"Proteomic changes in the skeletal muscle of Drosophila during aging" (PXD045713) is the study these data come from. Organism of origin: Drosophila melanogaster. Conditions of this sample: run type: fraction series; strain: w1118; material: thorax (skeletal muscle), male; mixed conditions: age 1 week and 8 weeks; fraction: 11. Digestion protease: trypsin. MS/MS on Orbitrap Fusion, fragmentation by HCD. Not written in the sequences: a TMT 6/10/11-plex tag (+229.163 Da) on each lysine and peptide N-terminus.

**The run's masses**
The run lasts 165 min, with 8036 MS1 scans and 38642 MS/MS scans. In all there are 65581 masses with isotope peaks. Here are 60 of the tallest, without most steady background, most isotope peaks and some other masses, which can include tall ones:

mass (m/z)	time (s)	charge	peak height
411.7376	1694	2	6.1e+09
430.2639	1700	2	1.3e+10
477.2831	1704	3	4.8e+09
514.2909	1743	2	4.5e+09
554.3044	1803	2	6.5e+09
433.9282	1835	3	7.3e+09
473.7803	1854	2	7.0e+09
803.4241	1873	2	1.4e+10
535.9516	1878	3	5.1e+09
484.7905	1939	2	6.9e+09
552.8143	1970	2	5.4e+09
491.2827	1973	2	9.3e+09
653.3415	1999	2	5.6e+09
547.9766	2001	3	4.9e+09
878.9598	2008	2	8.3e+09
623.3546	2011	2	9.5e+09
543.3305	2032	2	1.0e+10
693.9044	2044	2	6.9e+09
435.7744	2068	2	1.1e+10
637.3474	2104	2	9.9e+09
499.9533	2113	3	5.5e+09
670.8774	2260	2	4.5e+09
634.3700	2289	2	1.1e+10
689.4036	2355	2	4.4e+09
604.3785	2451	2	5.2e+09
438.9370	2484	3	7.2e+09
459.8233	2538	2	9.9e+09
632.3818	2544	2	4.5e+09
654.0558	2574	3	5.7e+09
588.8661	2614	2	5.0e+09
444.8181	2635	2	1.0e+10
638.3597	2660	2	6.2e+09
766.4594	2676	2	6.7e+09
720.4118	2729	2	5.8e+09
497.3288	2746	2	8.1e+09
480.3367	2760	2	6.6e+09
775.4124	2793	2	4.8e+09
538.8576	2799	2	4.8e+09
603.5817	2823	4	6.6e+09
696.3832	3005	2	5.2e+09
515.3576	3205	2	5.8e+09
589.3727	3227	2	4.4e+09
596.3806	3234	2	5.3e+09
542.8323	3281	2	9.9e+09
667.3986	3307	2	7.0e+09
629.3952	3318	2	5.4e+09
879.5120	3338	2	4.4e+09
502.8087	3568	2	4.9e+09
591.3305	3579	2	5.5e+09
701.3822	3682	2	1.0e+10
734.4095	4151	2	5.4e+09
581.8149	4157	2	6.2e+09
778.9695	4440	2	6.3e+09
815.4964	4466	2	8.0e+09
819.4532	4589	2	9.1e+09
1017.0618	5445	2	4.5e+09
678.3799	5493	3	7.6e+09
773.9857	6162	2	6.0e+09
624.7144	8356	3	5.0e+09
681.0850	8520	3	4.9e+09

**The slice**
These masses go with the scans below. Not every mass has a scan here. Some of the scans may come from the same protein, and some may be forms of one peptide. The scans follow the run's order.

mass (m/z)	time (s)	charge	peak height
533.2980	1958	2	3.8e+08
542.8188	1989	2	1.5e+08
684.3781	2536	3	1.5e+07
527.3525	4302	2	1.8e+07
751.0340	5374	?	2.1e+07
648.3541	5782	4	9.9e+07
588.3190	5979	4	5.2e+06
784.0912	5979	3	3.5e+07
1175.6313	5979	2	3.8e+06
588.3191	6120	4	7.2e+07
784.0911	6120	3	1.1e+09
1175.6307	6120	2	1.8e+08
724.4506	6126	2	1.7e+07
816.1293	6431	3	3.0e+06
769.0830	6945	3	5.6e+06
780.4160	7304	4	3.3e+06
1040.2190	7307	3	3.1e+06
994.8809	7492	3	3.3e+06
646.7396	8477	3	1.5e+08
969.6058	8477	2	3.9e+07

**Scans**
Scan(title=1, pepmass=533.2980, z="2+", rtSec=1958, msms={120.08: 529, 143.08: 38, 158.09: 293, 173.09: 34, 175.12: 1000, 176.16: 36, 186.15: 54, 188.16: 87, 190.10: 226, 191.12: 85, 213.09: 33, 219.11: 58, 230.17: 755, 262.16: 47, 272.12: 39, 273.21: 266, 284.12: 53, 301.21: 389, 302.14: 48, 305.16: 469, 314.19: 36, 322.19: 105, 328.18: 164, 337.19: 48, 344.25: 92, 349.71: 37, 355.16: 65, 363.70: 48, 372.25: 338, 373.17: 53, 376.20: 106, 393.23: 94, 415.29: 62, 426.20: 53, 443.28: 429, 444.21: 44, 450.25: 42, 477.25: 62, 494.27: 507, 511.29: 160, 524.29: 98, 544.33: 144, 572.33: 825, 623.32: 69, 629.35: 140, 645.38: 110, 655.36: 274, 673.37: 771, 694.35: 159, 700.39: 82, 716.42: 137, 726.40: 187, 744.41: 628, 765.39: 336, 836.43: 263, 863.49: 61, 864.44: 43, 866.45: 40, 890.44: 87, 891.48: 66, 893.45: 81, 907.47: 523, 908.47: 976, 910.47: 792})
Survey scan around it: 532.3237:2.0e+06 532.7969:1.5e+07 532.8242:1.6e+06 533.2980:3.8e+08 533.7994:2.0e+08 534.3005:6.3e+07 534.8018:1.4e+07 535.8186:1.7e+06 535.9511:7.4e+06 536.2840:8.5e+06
Hits:
1. AAAETAFR, 99%
What each peak is: 175.12 [y1], 322.19 [y2], 393.23 [y3], 494.27 [y4], 623.32 [y5], 694.35 [y6], 765.39 [y7], 301.21 [b1], 372.25 [b2], 443.28 [b3], 572.33 [b4], 673.37 [b5], 744.41 [b6], 891.48 [b7], 158.09 [y1-NH3], 305.16 [y2-NH3], 376.20 [y3-NH3], 477.25 [y4-NH3], 655.36 [b5-H2O], 726.40 [b6-H2O], 273.21 [a1], 344.25 [a2], 415.29 [a3], 544.33 [a4], 645.38 [a5], 716.42 [a6], 863.49 [a7], 524.29 [parent-H2O++], 143.08 [internal-AA], 173.09 [internal-TA], 191.12 [internal-AF-CO], 219.11 [internal-AF], 272.12 [internal-AAE], 284.12 [internal-AET-H2O], 302.14 [internal-AET], 373.17 [internal-AAET], 120.08 [Imm-F], 230.17 [intact tag]

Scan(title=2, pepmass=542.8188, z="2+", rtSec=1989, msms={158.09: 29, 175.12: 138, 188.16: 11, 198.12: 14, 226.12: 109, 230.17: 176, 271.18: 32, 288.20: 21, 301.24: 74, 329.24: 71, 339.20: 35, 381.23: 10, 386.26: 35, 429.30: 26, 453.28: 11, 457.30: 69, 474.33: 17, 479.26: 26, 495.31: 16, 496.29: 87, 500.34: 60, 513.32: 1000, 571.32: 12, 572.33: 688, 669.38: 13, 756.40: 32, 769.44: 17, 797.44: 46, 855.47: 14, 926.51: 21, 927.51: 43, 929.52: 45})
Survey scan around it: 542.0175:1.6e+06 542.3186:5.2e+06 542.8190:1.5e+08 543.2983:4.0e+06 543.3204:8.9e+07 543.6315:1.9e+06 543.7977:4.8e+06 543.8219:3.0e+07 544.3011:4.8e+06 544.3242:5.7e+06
Hits:
1. VGADPQLR, 99%
What each peak is: 175.12 [y1], 288.20 [y2], 513.32 [y4], 756.40 [y7], 329.24 [b1], 386.26 [b2], 457.30 [b3], 572.33 [b4], 669.38 [b5], 797.44 [b6], 158.09 [y1-NH3], 271.18 [y2-NH3], 495.31 [y4-H2O], 496.29 [y4-NH3], 301.24 [a1], 429.30 [a3], 769.44 [a6], 198.12 [internal-PQ-CO], 226.12 [internal-PQ], 339.20 [internal-PQL], 230.17 [intact tag]

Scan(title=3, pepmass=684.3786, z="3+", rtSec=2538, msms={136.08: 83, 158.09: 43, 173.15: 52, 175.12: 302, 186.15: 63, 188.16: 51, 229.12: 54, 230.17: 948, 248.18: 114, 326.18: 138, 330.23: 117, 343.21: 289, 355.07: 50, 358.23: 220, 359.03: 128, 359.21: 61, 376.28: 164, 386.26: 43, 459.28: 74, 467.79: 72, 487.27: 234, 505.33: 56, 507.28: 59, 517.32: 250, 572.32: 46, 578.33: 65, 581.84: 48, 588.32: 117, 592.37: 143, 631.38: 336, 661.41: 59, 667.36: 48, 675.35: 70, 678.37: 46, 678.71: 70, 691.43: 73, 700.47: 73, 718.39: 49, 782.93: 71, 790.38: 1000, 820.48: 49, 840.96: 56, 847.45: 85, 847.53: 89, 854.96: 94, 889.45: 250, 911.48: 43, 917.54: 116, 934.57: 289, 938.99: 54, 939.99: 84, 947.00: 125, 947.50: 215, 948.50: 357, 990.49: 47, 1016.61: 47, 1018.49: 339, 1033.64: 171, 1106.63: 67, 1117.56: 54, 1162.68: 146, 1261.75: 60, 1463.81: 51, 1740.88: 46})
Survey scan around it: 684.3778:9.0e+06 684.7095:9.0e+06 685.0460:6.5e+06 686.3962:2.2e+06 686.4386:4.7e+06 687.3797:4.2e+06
Hits:
1. QETSDVEVSFKPAR, 99%
What each peak is: 175.12 [y1], 343.21 [y3], 700.47 [y4], 847.53 [y5], 934.57 [y6], 467.79 [y6++], 1033.64 [y7], 517.32 [y7++], 1162.68 [y8], 581.84 [y8++], 1261.75 [y9], 631.38 [y9++], 1463.81 [y11], 782.93 [y12++], 847.45 [y13++], 358.23 [b1], 487.27 [b2], 588.32 [b3], 675.35 [b4], 790.38 [b5], 889.45 [b6], 1018.49 [b7], 1117.56 [b8], 854.96 [b11++], 158.09 [y1-NH3], 326.18 [y3-NH3], 917.54 [y6-NH3], 1016.61 [y7-NH3], 330.23 [a1], 459.28 [a2], 990.49 [a7], 678.37 [parent-H2O+++], 678.71 [parent-NH3+++], 229.12 [internal-VE], 505.33 [internal-FK], 592.37 [internal-SFK], 691.43 [internal-VSFK], 230.17 [intact tag]

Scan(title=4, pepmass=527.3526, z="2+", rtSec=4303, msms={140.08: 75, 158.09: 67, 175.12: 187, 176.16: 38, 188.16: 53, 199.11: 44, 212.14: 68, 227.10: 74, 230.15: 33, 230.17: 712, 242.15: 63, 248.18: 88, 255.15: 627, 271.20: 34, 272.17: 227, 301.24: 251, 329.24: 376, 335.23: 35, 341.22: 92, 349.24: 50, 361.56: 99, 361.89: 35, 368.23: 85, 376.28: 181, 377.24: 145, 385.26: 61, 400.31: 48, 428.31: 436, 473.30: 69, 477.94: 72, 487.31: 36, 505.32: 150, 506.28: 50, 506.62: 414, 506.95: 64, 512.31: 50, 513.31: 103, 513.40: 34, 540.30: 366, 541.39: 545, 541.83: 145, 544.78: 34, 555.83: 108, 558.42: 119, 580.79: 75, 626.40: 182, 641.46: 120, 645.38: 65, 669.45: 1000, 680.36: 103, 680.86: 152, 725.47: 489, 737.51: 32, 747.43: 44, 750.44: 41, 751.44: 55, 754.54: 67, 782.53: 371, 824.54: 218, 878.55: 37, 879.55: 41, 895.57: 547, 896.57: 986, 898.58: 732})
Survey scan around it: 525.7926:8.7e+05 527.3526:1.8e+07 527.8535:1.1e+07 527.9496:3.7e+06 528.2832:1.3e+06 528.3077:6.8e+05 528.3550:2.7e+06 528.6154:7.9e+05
Hits:
1. VVLQLPR, 99%
What each peak is: 175.12 [y1], 272.17 [y2], 385.26 [y3], 513.31 [y4], 626.40 [y5], 725.47 [y6], 329.24 [b1], 428.31 [b2], 541.39 [b3], 669.45 [b4], 782.53 [b5], 158.09 [y1-NH3], 255.15 [y2-NH3], 368.23 [y3-NH3], 301.24 [a1], 400.31 [a2], 513.40 [a3], 641.46 [a4], 754.54 [a5], 242.15 [internal-LQ], 341.22 [internal-VLQ], 230.17 [intact tag]

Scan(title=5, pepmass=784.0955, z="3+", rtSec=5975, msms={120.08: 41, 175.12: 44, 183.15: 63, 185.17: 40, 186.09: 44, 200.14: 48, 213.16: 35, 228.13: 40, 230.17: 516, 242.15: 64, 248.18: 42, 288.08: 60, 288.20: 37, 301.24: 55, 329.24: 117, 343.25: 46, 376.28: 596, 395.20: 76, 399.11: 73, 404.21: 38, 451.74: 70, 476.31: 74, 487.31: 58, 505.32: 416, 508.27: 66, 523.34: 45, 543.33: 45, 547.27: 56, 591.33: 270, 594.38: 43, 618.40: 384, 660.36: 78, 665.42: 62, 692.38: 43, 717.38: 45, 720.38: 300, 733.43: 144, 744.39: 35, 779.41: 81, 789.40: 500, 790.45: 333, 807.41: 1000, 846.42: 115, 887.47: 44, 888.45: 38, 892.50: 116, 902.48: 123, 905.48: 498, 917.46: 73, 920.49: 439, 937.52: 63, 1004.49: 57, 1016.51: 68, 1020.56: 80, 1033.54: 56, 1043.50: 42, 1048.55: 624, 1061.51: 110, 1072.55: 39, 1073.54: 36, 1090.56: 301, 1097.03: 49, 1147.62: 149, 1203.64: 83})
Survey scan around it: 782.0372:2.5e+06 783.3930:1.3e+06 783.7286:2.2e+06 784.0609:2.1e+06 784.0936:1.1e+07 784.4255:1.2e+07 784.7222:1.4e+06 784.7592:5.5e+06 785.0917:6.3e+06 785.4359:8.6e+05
Hits:
1. VFDESIQVLGQDGDLEK, 90%
What each peak is: 376.28 [y1], 505.32 [y2], 618.40 [y3], 733.43 [y4], 790.45 [y5], 905.48 [y6], 1033.54 [y7], 1090.56 [y8], 1203.64 [y9], 329.24 [b1], 476.31 [b2], 591.33 [b3], 720.38 [b4], 807.41 [b5], 920.49 [b6], 1048.55 [b7], 1147.62 [b8], 487.31 [y2-H2O], 887.47 [y6-H2O], 888.45 [y6-NH3], 1016.51 [y7-NH3], 508.27 [y7-H2O++], 1072.55 [y8-H2O], 1073.54 [y8-NH3], 789.40 [b5-H2O], 902.48 [b6-H2O], 301.24 [a1], 692.38 [a4], 779.41 [a5], 892.50 [a6], 1020.56 [a7], 185.17 [internal-VL-CO], 186.09 [internal-GQ], 200.14 [internal-QV-CO], 213.16 [internal-VL], 228.13 [internal-QV], 242.15 [internal-IQ], 288.08 [internal-DGD], 120.08 [Imm-F], 230.17 [intact tag]

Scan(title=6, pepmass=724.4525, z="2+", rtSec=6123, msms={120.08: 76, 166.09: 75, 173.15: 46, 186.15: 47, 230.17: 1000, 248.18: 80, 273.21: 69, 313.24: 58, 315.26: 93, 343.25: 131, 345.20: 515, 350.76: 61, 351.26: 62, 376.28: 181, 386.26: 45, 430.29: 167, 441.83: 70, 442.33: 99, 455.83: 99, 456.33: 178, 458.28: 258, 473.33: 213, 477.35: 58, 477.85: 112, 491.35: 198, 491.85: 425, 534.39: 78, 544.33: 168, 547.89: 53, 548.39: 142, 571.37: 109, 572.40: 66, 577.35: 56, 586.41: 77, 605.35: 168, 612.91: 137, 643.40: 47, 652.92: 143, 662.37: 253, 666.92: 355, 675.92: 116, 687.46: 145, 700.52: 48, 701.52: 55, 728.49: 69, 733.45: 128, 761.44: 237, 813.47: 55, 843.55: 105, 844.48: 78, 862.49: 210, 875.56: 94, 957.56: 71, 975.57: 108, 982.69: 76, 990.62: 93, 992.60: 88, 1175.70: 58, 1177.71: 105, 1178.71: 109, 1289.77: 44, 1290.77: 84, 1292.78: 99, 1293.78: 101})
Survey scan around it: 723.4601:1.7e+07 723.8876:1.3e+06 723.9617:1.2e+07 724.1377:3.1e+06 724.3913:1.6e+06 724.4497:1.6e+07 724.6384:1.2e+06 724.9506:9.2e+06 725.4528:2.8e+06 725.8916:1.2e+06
Hits:
1. IIDLSMAVK, 60%
2. YRALEIPK, 5%
3. other, 35%
What each peak is, assuming the first: 376.28 [y1], 343.25 [b1], 571.37 [b3], 544.33 [y8-H2O++], 315.26 [a1], 230.17 [intact tag]

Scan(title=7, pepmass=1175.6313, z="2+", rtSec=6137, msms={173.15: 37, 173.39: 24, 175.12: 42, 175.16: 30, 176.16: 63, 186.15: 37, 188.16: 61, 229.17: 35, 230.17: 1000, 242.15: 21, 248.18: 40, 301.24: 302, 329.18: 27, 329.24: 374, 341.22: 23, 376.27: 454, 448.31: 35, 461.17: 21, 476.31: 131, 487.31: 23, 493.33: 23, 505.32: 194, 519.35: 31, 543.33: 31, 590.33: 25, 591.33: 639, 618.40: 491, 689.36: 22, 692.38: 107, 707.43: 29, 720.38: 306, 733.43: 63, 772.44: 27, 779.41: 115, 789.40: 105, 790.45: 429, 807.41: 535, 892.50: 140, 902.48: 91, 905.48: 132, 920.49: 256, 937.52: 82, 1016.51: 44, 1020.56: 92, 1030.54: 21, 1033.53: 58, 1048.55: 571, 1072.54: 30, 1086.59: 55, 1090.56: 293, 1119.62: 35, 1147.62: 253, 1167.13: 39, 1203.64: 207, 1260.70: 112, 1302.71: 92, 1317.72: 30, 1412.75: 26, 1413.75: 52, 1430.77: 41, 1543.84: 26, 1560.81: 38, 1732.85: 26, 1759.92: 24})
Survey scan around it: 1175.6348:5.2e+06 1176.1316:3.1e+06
Same neutral mass as scan 5, in a different charge state, but 3 min later. The peaks in common include scan 5's y2, y3, y4, y5, y6, y7, y8 and y9.
Hits:
1. VFDESIQVLGQDGDLEK, 99%
What each peak is: 376.27 [y1], 505.32 [y2], 618.40 [y3], 733.43 [y4], 790.45 [y5], 905.48 [y6], 1033.53 [y7], 1090.56 [y8], 1203.64 [y9], 1302.71 [y10], 1430.77 [y11], 1543.84 [y12], 1759.92 [y14], 329.24 [b1], 476.31 [b2], 591.33 [b3], 720.38 [b4], 807.41 [b5], 920.49 [b6], 1048.55 [b7], 1147.62 [b8], 1260.70 [b9], 1317.72 [b10], 1560.81 [b12], 1732.85 [b14], 487.31 [y2-H2O], 1016.51 [y7-NH3], 1072.54 [y8-H2O], 1412.75 [y11-H2O], 1413.75 [y11-NH3], 789.40 [b5-H2O], 902.48 [b6-H2O], 1030.54 [b7-H2O], 301.24 [a1], 448.31 [a2], 692.38 [a4], 779.41 [a5], 892.50 [a6], 1020.56 [a7], 1119.62 [a8], 1167.13 [parent-NH3++], 242.15 [internal-IQ], 329.18 [internal-SIQ], 341.22 [internal-IQV], 230.17 [intact tag]

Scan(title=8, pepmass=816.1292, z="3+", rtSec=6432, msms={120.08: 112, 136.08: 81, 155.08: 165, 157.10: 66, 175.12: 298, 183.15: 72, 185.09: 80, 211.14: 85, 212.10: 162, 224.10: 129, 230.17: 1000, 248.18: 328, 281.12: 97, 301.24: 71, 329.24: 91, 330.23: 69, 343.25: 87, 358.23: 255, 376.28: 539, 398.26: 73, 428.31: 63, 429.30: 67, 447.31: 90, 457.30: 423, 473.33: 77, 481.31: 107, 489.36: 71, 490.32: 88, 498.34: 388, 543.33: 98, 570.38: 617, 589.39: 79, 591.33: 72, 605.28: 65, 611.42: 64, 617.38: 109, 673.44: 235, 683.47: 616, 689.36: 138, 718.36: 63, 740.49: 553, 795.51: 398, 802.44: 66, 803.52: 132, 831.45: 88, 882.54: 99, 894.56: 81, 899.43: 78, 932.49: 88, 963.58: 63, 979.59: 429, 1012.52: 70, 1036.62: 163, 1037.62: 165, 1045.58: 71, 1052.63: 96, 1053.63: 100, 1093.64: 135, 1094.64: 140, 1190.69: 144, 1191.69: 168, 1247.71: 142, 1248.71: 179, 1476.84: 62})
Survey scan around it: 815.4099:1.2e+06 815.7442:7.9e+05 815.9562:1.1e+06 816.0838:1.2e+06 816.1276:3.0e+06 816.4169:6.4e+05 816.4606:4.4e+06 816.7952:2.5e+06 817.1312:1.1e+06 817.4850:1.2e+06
Hits:
1. QVLLGPGSAM[Oxidation]GPGGPSPSLPLIR, 99%
What each peak is: 175.12 [y1], 498.34 [y4], 611.42 [y5], 795.51 [y7], 398.26 [y7++], 882.54 [y8], 979.59 [y9], 1036.62 [y10], 1093.64 [y11], 1190.69 [y12], 1247.71 [y13], 358.23 [b1], 457.30 [b2], 570.38 [b3], 683.47 [b4], 740.49 [b5], 894.56 [b7], 1052.63 [b9], 481.31 [y4-NH3], 689.36 [y14-NH3++], 963.58 [b8-H2O], 330.23 [a1], 429.30 [a2], 155.08 [internal-GP], 157.10 [internal-PS-CO], 183.15 [internal-LP-CO], 185.09 [internal-PS], 211.14 [internal-LP], 212.10 [internal-GPG], 230.17 [intact tag], 1037.62 [y10 iso1], 1053.63 [b9 iso1], 1094.64 [y11 iso1], 1191.69 [y12 iso1], 1248.71 [y13 iso1]

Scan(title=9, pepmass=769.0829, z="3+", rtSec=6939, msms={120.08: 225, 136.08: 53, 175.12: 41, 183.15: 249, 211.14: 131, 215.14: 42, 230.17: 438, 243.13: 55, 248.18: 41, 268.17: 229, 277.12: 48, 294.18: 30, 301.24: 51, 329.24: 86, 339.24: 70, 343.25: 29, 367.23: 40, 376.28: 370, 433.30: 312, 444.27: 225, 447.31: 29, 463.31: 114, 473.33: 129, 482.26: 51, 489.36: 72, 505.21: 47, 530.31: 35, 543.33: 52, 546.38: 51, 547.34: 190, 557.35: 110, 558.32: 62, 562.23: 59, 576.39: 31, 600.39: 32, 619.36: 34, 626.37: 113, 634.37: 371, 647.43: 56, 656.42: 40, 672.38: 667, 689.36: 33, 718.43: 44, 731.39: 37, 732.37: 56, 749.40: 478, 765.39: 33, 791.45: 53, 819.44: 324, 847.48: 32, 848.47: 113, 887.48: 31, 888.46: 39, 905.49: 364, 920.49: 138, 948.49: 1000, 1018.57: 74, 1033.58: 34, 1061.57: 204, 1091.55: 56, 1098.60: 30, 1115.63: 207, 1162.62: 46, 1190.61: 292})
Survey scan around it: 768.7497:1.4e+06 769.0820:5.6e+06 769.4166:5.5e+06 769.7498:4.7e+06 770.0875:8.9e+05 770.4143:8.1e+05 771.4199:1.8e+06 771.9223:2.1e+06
Hits:
1. VDIDFEIEPLGVDSNGK, 99%
What each peak is: 376.28 [y1], 433.30 [y2], 547.34 [y3], 634.37 [y4], 749.40 [y5], 848.47 [y6], 905.49 [y7], 1018.57 [y8], 1115.63 [y9], 558.32 [y9++], 329.24 [b1], 444.27 [b2], 557.35 [b3], 672.38 [b4], 819.44 [b5], 948.49 [b6], 1061.57 [b7], 1190.61 [b8], 530.31 [y3-NH3], 731.39 [y5-H2O], 732.37 [y5-NH3], 887.48 [y7-H2O], 888.46 [y7-NH3], 1098.60 [y9-NH3], 301.24 [a1], 791.45 [a5], 920.49 [a6], 1033.58 [a7], 1162.62 [a8], 183.15 [internal-PL-CO], 211.14 [internal-PL], 215.14 [internal-EI-CO], 243.13 [internal-EI], 268.17 [internal-PLG], 277.12 [internal-FE], 367.23 [internal-PLGV], 482.26 [internal-PLGVD], 120.08 [Imm-F], 230.17 [intact tag]

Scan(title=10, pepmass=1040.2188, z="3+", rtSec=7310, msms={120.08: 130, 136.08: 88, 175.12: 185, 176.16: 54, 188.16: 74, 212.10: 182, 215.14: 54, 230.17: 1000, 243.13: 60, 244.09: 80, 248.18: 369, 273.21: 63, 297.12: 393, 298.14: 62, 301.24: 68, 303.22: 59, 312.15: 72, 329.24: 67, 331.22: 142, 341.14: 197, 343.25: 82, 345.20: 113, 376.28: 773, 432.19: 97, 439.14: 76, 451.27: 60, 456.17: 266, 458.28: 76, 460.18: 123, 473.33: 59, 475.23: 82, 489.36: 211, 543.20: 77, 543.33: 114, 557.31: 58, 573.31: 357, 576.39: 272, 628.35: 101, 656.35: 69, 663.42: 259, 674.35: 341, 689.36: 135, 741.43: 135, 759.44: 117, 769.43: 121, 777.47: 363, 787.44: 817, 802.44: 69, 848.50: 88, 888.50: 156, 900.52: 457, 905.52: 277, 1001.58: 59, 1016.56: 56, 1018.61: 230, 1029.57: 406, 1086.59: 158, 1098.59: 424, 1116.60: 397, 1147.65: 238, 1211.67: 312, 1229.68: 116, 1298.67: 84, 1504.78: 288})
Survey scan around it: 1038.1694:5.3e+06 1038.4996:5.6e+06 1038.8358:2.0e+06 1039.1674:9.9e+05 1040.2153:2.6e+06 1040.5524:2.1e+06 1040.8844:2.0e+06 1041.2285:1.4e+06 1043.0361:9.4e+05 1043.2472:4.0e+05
Hits:
1. DIDTLIESLPNEDSSIELQNSSLK, 99%
What each peak is: 376.28 [y1], 489.36 [y2], 576.39 [y3], 663.42 [y4], 777.47 [y5], 905.52 [y6], 1018.61 [y7], 1147.65 [y8], 345.20 [b1], 458.28 [b2], 573.31 [b3], 674.35 [b4], 787.44 [b5], 900.52 [b6], 1029.57 [b7], 1116.60 [b8], 1229.68 [b9], 888.50 [y6-NH3], 1001.58 [y7-NH3], 656.35 [b4-H2O], 769.43 [b5-H2O], 1098.59 [b8-H2O], 1211.67 [b9-H2O], 759.44 [a5], 212.10 [internal-PN], 215.14 [internal-TL], 243.13 [internal-IE], 244.09 [internal-NE], 341.14 [internal-PNE], 456.17 [internal-PNED], 543.20 [internal-PNEDS], 230.17 [intact tag]

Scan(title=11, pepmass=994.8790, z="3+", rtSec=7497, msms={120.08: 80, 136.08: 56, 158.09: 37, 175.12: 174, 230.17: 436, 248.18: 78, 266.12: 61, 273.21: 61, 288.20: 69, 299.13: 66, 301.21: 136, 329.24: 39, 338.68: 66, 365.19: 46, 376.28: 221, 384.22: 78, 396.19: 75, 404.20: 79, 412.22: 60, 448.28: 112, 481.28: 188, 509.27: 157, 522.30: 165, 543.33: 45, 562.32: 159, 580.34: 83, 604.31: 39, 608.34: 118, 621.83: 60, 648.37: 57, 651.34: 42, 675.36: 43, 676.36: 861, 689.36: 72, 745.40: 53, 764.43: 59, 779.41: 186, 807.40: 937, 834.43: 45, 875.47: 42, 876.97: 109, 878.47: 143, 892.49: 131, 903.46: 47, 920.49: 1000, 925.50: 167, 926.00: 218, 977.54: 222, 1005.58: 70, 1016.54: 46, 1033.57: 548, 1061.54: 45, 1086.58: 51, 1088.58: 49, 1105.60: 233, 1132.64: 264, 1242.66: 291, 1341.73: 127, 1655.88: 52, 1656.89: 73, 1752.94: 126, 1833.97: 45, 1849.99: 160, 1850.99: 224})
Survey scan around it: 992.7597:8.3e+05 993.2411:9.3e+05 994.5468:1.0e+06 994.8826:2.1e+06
Hits:
1. AFNNMLIVPPGSGIVHQVNLEYLAR via the M+1 peak, 90%
What each peak is: 175.12 [y1], 522.30 [y4], 651.34 [y5], 764.43 [y6], 878.47 [y7], 977.54 [y8], 1105.60 [y9], 1242.66 [y10], 621.83 [y10++], 1341.73 [y11], 1655.88 [y15], 1752.94 [y16], 876.97 [y16++], 1849.99 [y17], 925.50 [y17++], 301.21 [b1], 448.28 [b2], 562.32 [b3], 676.36 [b4], 807.40 [b5], 920.49 [b6], 1033.57 [b7], 1132.64 [b8], 158.09 [y1-NH3], 1088.58 [y9-NH3], 903.46 [b6-NH3], 1016.54 [b7-NH3], 273.21 [a1], 648.37 [a4], 779.41 [a5], 892.49 [a6], 1005.58 [a7], 266.12 [internal-HQ], 299.13 [internal-PGSG], 365.19 [internal-VHQ], 396.19 [internal-PPGSG], 412.22 [internal-PGSGI], 509.27 [internal-PPGSGI], 120.08 [Imm-F], 136.08 [Imm-Y], 230.17 [intact tag], 926.00 [y17++ iso1], 1656.89 [y15 iso1], 1850.99 [y17 iso1]

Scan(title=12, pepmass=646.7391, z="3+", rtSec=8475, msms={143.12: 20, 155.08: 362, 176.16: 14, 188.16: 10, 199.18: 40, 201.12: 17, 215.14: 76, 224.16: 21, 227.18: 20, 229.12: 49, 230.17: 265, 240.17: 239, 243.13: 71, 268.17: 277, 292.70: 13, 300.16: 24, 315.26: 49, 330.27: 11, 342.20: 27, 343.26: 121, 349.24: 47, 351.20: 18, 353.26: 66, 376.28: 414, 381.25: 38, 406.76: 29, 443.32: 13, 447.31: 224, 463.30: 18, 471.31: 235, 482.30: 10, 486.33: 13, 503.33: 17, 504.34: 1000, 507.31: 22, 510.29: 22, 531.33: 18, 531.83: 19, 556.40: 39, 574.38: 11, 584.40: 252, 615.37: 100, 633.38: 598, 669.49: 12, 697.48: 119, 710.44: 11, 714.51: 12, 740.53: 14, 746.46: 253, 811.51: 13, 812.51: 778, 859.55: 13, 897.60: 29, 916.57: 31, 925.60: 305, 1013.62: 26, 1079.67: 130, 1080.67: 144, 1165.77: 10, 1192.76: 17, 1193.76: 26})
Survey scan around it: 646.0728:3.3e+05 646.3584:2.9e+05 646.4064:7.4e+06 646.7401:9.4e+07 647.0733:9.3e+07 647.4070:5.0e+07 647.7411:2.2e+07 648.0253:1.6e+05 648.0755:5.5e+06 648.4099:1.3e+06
Hits:
1. IQLLDLPGIIEGAK, 99%
What each peak is: 376.28 [y1], 447.31 [y2], 224.16 [y2++], 504.34 [y3], 633.38 [y4], 746.46 [y5], 859.55 [y6], 916.57 [y7], 1013.62 [y8], 507.31 [y8++], 343.26 [b1], 471.31 [b2], 584.40 [b3], 697.48 [b4], 812.51 [b5], 925.60 [b6], 1079.67 [b8], 1192.76 [b9], 486.33 [y3-H2O], 615.37 [y4-H2O], 315.26 [a1], 443.32 [a2], 556.40 [a3], 669.49 [a4], 897.60 [a6], 155.08 [internal-PG], 199.18 [internal-LL-CO], 201.12 [internal-LD-CO], 215.14 [internal-IE-CO], 227.18 [internal-LL], 229.12 [internal-LD], 243.13 [internal-IE], 268.17 [internal-LPG], 300.16 [internal-IEG], 342.20 [internal-LLD], 381.25 [internal-LPGI], 510.29 [internal-PGIIE], 230.17 [intact tag], 1080.67 [b8 iso1]

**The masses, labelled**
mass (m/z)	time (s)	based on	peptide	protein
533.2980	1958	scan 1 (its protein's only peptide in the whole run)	AAAETAFR	Rpn7 (rests on one peptide)
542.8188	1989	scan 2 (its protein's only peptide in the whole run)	VGADPQLR	mtSSB (rests on one peptide)
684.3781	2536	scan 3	QETSDVEVSFKPAR	Irp-1A
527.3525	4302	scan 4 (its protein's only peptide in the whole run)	VVLQLPR	Elp1 (rests on one peptide)
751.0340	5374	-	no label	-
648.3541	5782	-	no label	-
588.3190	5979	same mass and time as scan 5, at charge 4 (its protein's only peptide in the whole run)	VFDESIQVLGQDGDLEK	glob1 (rests on one peptide)
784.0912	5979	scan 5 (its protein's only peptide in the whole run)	VFDESIQVLGQDGDLEK	glob1 (rests on one peptide)
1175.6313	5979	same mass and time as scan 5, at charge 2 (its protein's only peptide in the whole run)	VFDESIQVLGQDGDLEK	glob1 (rests on one peptide)
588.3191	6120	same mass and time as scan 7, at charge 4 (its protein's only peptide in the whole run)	VFDESIQVLGQDGDLEK	glob1 (rests on one peptide)
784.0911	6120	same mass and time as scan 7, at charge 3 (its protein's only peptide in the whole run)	VFDESIQVLGQDGDLEK	glob1 (rests on one peptide)
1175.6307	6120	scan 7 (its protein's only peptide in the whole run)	VFDESIQVLGQDGDLEK	glob1 (rests on one peptide)
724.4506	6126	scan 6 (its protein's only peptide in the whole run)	IIDLSMAVK (uncertain)	cry, if the peptide is right (rests on one peptide)
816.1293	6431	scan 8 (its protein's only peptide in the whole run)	QVLLGPGSAM[Oxidation]GPGGPSPSLPLIR	mge (rests on one peptide)
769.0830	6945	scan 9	VDIDFEIEPLGVDSNGK	Irp-1A
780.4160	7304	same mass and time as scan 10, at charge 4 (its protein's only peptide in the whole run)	DIDTLIESLPNEDSSIELQNSSLK	MED21 (rests on one peptide)
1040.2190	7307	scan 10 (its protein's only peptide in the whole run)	DIDTLIESLPNEDSSIELQNSSLK	MED21 (rests on one peptide)
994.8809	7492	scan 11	AFNNMLIVPPGSGIVHQVNLEYLAR via the M+1 peak	-
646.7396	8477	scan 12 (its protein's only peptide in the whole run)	IQLLDLPGIIEGAK	128up (rests on one peptide)
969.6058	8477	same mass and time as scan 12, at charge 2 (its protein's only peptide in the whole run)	IQLLDLPGIIEGAK	128up (rests on one peptide)

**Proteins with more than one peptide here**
- Scans 3 and 9: 2 peptides of Cytoplasmic aconitate hydratase (Irp-1A, O76934). These scans cover residues 75-88 and 579-595 of its 902 residues.